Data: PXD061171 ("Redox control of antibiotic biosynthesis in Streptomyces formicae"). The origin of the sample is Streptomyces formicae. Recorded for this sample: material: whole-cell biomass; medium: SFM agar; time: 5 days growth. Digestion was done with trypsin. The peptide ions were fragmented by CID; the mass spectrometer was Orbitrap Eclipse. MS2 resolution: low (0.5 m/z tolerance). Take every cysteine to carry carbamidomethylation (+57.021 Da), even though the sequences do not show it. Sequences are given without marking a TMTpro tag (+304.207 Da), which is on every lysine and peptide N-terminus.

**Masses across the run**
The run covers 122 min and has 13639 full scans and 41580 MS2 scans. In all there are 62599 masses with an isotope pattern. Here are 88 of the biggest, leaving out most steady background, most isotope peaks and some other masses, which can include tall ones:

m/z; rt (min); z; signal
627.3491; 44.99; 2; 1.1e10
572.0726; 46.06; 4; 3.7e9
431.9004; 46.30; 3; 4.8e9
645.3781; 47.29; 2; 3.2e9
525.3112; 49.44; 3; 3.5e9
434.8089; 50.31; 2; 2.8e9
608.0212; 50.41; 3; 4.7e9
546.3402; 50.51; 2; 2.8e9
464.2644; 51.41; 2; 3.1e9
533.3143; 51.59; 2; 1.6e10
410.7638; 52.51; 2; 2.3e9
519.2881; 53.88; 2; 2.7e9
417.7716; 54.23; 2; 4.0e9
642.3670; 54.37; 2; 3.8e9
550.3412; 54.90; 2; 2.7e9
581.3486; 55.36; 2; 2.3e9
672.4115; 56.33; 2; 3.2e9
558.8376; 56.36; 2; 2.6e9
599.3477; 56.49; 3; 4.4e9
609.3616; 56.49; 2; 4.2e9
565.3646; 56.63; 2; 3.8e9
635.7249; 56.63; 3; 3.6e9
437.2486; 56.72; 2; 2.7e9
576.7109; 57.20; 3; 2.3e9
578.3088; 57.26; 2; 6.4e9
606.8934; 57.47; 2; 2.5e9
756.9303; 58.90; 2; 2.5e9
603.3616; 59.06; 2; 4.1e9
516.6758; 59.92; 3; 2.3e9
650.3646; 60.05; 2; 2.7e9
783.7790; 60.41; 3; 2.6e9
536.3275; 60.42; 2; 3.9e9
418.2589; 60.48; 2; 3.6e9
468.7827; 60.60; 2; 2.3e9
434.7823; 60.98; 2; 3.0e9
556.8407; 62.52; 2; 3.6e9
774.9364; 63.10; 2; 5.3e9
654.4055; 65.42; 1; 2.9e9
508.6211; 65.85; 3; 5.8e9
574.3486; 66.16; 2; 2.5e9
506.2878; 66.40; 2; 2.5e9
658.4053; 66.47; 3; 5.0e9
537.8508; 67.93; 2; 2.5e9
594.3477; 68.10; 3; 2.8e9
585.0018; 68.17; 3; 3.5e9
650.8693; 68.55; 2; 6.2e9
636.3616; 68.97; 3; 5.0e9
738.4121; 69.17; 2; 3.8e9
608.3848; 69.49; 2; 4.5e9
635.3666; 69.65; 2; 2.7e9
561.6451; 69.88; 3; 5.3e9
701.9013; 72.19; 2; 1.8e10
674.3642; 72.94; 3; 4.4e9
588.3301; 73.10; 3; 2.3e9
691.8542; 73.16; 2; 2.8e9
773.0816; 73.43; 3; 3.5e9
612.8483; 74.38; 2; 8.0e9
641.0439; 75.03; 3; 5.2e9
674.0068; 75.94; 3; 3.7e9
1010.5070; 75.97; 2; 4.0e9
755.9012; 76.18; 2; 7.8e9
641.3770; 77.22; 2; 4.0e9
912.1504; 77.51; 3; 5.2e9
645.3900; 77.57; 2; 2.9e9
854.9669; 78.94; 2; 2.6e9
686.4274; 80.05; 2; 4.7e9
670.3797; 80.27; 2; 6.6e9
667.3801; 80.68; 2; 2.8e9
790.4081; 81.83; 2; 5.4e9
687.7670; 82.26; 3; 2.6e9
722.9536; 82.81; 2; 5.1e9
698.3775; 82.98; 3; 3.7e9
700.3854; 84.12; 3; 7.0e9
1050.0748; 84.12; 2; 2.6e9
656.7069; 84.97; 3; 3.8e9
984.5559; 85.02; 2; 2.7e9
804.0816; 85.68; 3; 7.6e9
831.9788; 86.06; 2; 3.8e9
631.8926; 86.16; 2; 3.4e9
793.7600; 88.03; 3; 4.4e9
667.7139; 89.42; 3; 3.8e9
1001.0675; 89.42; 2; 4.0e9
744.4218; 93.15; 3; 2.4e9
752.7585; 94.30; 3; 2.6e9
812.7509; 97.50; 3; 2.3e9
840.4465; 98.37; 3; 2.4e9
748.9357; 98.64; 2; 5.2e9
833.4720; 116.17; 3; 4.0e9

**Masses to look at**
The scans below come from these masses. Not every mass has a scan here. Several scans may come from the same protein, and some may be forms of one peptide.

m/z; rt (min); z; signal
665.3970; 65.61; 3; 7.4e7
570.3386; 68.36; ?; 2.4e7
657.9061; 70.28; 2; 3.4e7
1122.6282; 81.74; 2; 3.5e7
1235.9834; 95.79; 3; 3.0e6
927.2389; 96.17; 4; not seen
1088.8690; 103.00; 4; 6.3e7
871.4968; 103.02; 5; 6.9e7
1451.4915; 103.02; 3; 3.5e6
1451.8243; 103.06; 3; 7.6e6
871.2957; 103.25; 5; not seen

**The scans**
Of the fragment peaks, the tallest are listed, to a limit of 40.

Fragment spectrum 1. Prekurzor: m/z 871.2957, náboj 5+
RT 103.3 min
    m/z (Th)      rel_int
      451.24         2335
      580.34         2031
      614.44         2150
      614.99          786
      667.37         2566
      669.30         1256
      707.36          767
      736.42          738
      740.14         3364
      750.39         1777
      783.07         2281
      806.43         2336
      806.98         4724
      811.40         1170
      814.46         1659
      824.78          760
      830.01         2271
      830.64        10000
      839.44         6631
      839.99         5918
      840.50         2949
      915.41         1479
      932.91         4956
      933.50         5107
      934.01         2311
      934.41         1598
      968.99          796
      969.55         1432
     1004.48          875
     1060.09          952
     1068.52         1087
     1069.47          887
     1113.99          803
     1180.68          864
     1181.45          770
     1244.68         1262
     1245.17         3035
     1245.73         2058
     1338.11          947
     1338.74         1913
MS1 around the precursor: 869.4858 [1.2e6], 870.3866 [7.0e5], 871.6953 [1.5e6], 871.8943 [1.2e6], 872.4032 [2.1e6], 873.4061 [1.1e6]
Peaks accounted for:
y_1: 451.24
y_2: 580.34
y_3: 667.37
y_4: 814.46
y_5: 915.41
y_16²⁺: 933.50
y_17²⁺: 968.99
y_18²⁺: 1004.48
y_25²⁺: 1338.11
b_5: 736.42
b_10: 1245.73
b_11²⁺: 839.44
b_20²⁺: 1245.17
y_19²⁺ or y_7-NH3: 1068.52
Putative peptide: VSSGTPVITVKPNSAAVEAAPAAGAVEALAVTFSEK (90%)
From: Electron transfer flavoprotein, alpha subunit (KY5_0896c, A0A291Q368)

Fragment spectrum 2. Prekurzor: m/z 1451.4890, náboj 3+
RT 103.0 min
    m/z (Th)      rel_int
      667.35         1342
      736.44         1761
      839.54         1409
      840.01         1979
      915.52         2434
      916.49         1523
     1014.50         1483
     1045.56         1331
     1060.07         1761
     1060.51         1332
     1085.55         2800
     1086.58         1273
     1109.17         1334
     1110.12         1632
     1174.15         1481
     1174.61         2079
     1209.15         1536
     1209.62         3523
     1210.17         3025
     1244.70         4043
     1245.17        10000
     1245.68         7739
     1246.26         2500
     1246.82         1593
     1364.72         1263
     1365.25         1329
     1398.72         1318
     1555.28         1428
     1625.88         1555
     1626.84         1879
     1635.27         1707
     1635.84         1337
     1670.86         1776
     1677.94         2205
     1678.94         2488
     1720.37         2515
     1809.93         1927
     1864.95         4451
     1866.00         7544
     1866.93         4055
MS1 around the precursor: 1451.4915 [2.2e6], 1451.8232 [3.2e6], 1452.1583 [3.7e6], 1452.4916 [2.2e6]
Same neutral mass as scan 1, at another charge and at about the same time. The peaks in common include scan 1's b_5, b_10, b_11²⁺, b_20²⁺, y_3 and y_5.
Peaks accounted for:
y_3: 667.35
y_5: 915.52
y_6: 1014.50
y_7: 1085.55
y_10: 1398.72
y_13: 1625.88
y_16: 1864.95
b_5: 736.44
b_8: 1045.56
b_10: 1245.68
b_11: 1677.94
b_11²⁺: 839.54
b_19²⁺: 1209.62
b_20²⁺: 1245.17
b_23²⁺: 1364.72
y_14-H2O: 1678.94
b_17²⁺ or y_20-H2O²⁺: 1109.17
b_18²⁺ or y_30³⁺: 1174.15
y_5 13C: 916.49
y_7 13C: 1086.58
y_13 13C: 1626.84
Putative peptide: VSSGTPVITVKPNSAAVEAAPAAGAVEALAVTFSEK (90%)
From: Electron transfer flavoprotein, alpha subunit (KY5_0896c, A0A291Q368)

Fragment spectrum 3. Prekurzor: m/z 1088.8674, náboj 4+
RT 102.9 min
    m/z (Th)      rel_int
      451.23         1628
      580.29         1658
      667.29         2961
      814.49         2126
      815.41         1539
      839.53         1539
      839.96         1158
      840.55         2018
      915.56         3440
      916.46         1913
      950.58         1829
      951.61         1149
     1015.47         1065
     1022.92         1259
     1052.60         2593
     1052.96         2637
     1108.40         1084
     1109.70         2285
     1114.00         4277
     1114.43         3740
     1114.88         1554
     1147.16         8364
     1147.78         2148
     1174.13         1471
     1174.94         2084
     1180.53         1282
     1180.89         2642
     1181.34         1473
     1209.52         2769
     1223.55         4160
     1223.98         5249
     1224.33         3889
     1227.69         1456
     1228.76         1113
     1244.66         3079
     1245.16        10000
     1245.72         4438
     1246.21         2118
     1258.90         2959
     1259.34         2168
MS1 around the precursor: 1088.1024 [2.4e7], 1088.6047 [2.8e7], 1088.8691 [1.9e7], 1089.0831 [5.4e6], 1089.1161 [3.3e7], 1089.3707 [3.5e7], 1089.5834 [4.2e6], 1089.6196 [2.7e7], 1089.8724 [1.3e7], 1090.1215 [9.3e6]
Same neutral mass as scan 1, in a different charge state and at about the same time. The peaks in common include that scan's b_10, b_11²⁺, b_20²⁺, y_1, y_2, y_3, y_4 and y_5.
Peaks accounted for:
y_1: 451.23
y_2: 580.29
y_3: 667.29
y_4: 814.49
y_5: 915.56
y_33³⁺: 1259.34
b_10: 1245.72
b_11²⁺: 839.53
b_19²⁺: 1209.52
b_20²⁺: 1245.16
b_10-H2O: 1227.69
b_18²⁺ or y_30³⁺: 1174.13
y_5 13C: 916.46
b_10-H2O 13C: 1228.76
Putative peptide: VSSGTPVITVKPNSAAVEAAPAAGAVEALAVTFSEK (90%)
From: Electron transfer flavoprotein, alpha subunit (KY5_0896c, A0A291Q368)

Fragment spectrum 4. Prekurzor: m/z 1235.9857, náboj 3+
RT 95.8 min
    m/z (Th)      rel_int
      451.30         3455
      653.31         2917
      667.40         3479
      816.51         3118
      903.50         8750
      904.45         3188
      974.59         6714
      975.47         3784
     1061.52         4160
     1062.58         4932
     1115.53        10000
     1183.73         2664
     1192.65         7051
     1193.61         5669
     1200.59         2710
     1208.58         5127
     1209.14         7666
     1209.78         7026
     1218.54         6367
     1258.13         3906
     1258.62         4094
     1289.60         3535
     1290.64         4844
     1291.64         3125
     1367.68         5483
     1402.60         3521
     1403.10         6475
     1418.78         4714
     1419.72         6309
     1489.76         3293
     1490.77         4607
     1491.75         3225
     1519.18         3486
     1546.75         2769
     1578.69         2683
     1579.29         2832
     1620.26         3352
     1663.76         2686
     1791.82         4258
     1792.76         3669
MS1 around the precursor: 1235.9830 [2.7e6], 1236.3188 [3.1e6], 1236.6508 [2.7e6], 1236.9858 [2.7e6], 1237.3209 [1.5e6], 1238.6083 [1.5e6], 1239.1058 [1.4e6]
Peaks accounted for:
y_1: 451.30
y_3: 653.31
y_4: 816.51
y_5: 903.50
y_6: 974.59
y_8: 1192.65
y_11: 1490.77
y_21²⁺: 1209.14
b_8: 1061.52
b_10: 1289.60
b_11: 1418.78
b_12: 1489.76
b_13: 1546.75
b_22²⁺: 1208.58
b_23²⁺: 1258.13
b_26²⁺: 1402.60
y_21-NH3²⁺ or y_21-H2O²⁺: 1200.59
y_5 13C: 904.45
y_6 13C: 975.47
y_8 13C: 1193.61
y_11 13C: 1491.75
Putative peptide: SGIITDAVDLEAGDEGPVATQAVFAASYTTK (90%)
From: Electron transfer flavoprotein, alpha subunit (KY5_0896c, A0A291Q368)

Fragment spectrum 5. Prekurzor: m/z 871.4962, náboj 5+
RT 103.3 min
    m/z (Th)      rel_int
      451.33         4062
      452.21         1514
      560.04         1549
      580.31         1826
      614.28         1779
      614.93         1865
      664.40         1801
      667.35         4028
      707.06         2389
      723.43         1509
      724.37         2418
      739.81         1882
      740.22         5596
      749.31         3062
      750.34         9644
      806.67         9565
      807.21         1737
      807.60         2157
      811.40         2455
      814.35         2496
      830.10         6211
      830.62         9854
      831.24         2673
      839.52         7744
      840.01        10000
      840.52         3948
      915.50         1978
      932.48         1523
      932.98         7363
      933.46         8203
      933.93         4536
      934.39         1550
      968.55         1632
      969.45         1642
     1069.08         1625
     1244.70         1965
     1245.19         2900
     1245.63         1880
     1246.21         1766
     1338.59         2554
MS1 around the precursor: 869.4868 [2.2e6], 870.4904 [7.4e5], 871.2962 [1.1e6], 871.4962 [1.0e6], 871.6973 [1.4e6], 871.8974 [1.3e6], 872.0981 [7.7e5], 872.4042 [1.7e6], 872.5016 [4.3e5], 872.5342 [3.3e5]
Peaks accounted for:
y_1: 451.33
y_2: 580.31
y_3: 667.35
y_4: 814.35
y_5: 915.50
y_16²⁺: 932.98
y_17²⁺: 968.55
y_19²⁺: 1069.08
y_25²⁺: 1338.59
b_7: 932.48
b_11²⁺: 840.01
b_20²⁺: 1245.19
y_1 13C: 452.21
Putative peptide: VSSGTPVITVKPNSAAVEAAPAAGAVEALAVTFSEK selected as M+1 (90%)
From: Electron transfer flavoprotein, alpha subunit (KY5_0896c, A0A291Q368)

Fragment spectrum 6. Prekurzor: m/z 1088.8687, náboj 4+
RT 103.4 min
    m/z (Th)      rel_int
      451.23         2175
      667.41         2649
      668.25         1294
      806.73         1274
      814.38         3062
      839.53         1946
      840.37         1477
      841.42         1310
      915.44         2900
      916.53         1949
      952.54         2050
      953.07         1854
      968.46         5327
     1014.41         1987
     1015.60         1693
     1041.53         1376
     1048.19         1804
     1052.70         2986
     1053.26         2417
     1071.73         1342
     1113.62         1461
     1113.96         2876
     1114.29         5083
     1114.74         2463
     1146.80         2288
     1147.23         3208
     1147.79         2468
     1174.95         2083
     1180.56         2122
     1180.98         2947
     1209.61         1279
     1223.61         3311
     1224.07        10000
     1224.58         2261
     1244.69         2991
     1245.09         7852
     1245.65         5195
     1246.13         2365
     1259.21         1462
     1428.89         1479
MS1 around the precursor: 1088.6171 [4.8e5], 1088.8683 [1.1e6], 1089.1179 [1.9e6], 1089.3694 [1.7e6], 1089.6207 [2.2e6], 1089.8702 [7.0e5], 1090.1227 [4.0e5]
The same neutral mass as scan 2, at another charge and at about the same time. Shared peaks include scan 2's b_10, b_11²⁺, b_19²⁺, b_20²⁺, y_3, y_5 and y_6.
Peaks accounted for:
y_1: 451.23
y_3: 667.41
y_4: 814.38
y_5: 915.44
y_6: 1014.41
y_17²⁺: 968.46
y_33³⁺: 1259.21
b_10: 1245.65
b_11²⁺: 839.53
b_19²⁺: 1209.61
b_20²⁺: 1245.09
y_23-H2O²⁺: 1223.61
y_3 13C: 668.25
y_5 13C: 916.53
Putative peptide: VSSGTPVITVKPNSAAVEAAPAAGAVEALAVTFSEK (90%)
From: Electron transfer flavoprotein, alpha subunit (KY5_0896c, A0A291Q368)

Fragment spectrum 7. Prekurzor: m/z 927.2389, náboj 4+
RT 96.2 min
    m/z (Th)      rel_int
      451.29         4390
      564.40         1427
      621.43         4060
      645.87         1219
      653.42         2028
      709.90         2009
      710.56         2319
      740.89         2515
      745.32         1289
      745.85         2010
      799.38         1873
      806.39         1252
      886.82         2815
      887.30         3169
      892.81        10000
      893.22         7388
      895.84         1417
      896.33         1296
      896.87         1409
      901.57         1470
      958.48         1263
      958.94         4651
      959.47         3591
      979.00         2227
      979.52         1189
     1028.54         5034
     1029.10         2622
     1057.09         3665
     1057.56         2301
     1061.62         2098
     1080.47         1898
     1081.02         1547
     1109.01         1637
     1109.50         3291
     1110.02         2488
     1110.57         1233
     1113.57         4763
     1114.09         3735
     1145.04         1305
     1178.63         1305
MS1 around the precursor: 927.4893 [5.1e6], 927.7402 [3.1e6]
The same neutral mass as scan 4, in a different charge state and at about the same time. Shared peaks include that scan's b_8, y_1 and y_3.
Peaks accounted for:
y_1: 451.29
y_3: 653.42
y_16²⁺: 958.94
y_18²⁺: 1080.47
y_19²⁺: 1109.50
y_20²⁺: 1145.04
b_8: 1061.62
b_15²⁺: 895.84
y_4-NH3: 799.38
Putative peptide: SGIITDAVDLEAGDEGPVATQAVFAASYTTK (90%)
From: Electron transfer flavoprotein, alpha subunit (KY5_0896c, A0A291Q368)

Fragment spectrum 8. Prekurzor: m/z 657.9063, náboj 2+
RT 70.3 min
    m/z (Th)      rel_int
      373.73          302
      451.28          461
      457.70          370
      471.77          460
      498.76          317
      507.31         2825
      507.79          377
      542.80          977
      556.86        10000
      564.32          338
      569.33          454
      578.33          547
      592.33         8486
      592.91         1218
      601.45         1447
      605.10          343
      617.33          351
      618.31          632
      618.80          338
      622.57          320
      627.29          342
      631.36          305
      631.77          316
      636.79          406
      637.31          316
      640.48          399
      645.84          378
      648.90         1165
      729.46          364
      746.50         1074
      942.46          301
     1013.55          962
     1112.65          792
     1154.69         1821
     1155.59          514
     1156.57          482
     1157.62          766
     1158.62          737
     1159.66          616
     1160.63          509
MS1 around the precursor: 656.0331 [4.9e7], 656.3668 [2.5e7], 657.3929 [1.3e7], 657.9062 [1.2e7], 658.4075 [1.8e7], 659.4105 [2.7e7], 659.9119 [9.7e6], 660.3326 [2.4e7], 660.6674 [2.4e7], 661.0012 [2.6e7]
Peaks accounted for:
y_6: 569.33
b_3: 617.33
b_4: 746.50
b_6: 942.46
b_7: 1013.55
b_7²⁺: 507.31
b_8: 1112.65
b_8²⁺: 556.86
b_9²⁺: 592.33
b_4-NH3: 729.46
precursor-H2O²⁺: 648.90
Putative peptide: RVGEPVAVAL (99%)
From: Electron transfer flavoprotein, alpha subunit (KY5_0896c, A0A291Q368)

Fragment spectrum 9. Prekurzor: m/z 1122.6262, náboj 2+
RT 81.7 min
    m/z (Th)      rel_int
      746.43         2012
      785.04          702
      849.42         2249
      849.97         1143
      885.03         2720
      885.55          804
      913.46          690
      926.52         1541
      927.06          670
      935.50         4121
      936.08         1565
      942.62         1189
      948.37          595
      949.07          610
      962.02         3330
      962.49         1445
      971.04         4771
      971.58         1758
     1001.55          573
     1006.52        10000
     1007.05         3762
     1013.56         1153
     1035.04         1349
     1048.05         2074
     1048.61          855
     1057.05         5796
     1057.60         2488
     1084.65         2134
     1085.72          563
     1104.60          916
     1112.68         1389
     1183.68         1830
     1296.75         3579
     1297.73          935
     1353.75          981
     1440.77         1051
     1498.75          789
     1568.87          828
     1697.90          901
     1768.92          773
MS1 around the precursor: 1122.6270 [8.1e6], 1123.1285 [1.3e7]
Relative to scan 8, the neutral mass is about 929.44 Da heavier. Recurring here: scan 8's b_4, b_6, b_7 and b_8. Shifted by that mass, divided by the ion's charge: that scan's b_9²⁺ to 1057.05 (b_20²⁺ here), y_6 to 1498.75 (y_17 here).
Peaks accounted for:
y_11: 948.37
y_17: 1498.75
b_4: 746.43
b_6: 942.62
b_7: 1013.56
b_8: 1112.68
b_9: 1183.68
b_10: 1296.75
b_11: 1353.75
b_12: 1440.77
b_14: 1568.87
b_14²⁺: 785.04
b_15: 1697.90
b_15²⁺: 849.42
b_16: 1768.92
b_16²⁺: 885.03
b_17²⁺: 935.50
b_18²⁺: 971.04
b_19²⁺: 1006.52
b_20²⁺: 1057.05
b_18-H2O²⁺: 962.02
a_8: 1084.65
b_10 13C: 1297.73
Putative peptide: RVGEPVAVALGSGAEATAATL (99%)
From: Electron transfer flavoprotein, alpha subunit (KY5_0896c, A0A291Q368)

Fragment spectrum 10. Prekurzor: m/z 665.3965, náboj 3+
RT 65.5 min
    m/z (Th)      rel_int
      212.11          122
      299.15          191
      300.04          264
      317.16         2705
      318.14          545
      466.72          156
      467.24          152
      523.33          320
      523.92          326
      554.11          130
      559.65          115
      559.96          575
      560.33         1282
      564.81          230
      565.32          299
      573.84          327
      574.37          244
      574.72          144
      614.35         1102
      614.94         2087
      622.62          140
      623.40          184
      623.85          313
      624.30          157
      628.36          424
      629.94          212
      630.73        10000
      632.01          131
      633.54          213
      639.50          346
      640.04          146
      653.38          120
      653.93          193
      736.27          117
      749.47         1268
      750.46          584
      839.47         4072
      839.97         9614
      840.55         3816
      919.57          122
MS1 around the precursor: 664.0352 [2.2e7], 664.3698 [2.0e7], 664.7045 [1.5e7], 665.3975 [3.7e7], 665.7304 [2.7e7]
Peaks accounted for:
y_3: 317.16
y_4: 749.47
y_9²⁺: 629.94
b_9²⁺: 573.84
b_11²⁺: 839.97
y_3-NH3: 300.04
b_3-H2O: 560.33
b_9-H2O²⁺: 564.81
b_10-H2O²⁺: 614.35
y_4 13C: 750.46
Putative peptide: VSSGTPVITVKPNS (60%); alternatively something unlisted (40%)
From: Electron transfer flavoprotein, alpha subunit (KY5_0896c, A0A291Q368), if the peptide is right

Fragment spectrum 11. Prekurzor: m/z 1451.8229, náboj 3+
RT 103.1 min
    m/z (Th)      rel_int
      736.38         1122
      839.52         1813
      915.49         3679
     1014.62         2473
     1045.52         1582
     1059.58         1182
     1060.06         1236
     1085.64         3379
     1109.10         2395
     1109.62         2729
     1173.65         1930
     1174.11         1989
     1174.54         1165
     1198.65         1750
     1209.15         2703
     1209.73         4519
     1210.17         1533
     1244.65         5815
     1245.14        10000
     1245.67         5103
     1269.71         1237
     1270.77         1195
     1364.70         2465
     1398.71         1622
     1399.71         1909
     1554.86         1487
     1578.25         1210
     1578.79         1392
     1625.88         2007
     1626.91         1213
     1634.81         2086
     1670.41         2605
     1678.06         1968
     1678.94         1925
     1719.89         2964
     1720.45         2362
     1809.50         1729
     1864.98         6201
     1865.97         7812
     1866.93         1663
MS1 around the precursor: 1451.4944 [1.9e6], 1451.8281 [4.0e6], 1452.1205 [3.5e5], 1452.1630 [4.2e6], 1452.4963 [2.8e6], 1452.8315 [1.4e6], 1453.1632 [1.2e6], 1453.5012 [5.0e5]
Peaks accounted for:
y_5: 915.49
y_6: 1014.62
y_7: 1085.64
y_8: 1198.65
y_9: 1269.71
y_10: 1398.71
y_13: 1625.88
y_16: 1864.98
y_26²⁺: 1554.86
y_31²⁺: 1809.50
b_5: 736.38
b_8: 1045.52
b_11: 1678.06
b_11²⁺: 839.52
b_18²⁺: 1173.65
b_19²⁺: 1209.15
b_20²⁺: 1245.14
b_23²⁺: 1364.70
b_28²⁺: 1578.25
b_29²⁺: 1634.81
b_30²⁺: 1670.41
b_31²⁺: 1719.89
b_16²⁺ or y_19-H2O²⁺: 1059.58
b_17²⁺ or y_20-H2O²⁺: 1109.10
y_9 13C: 1270.77
y_13 13C: 1626.91
y_16 13C: 1865.97
Putative peptide: VSSGTPVITVKPNSAAVEAAPAAGAVEALAVTFSEK selected as M+1 (45%); alternatively VSSGTPVITVKPN[Deamidated]SAAVEAAPAAGAVEALAVTFSEK (45%)
The extra dalton could be deamidation or an isotope peak.
From: Electron transfer flavoprotein, alpha subunit (KY5_0896c, A0A291Q368)

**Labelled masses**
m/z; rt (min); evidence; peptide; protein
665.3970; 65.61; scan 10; VSSGTPVITVKPNS (uncertain); Electron transfer flavoprotein, alpha subunit (A0A291Q368), if the peptide is right
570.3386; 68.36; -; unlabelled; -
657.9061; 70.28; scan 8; RVGEPVAVAL; Electron transfer flavoprotein, alpha subunit (A0A291Q368)
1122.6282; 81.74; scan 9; RVGEPVAVALGSGAEATAATL; Electron transfer flavoprotein, alpha subunit (A0A291Q368)
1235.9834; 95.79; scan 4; SGIITDAVDLEAGDEGPVATQAVFAASYTTK; Electron transfer flavoprotein, alpha subunit (A0A291Q368)
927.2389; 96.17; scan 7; SGIITDAVDLEAGDEGPVATQAVFAASYTTK; Electron transfer flavoprotein, alpha subunit (A0A291Q368)
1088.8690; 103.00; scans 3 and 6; VSSGTPVITVKPNSAAVEAAPAAGAVEALAVTFSEK; Electron transfer flavoprotein, alpha subunit (A0A291Q368)
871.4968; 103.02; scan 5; VSSGTPVITVKPNSAAVEAAPAAGAVEALAVTFSEK selected as M+1; Electron transfer flavoprotein, alpha subunit (A0A291Q368)
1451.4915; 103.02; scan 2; VSSGTPVITVKPNSAAVEAAPAAGAVEALAVTFSEK; Electron transfer flavoprotein, alpha subunit (A0A291Q368)
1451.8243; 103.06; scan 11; VSSGTPVITVKPNSAAVEAAPAAGAVEALAVTFSEK selected as M+1 (uncertain); Electron transfer flavoprotein, alpha subunit (A0A291Q368)
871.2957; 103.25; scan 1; VSSGTPVITVKPNSAAVEAAPAAGAVEALAVTFSEK; Electron transfer flavoprotein, alpha subunit (A0A291Q368)

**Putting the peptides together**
- Scans 1, 2, 3, 4, 5, 6, 7, 8, 9 and 11: 4 peptides of Electron transfer flavoprotein, alpha subunit (KY5_0896c, A0A291Q368). These scans cover residues 28-48, 109-139 and 142-177 of its 320 residues. Scan 10 may belong here too.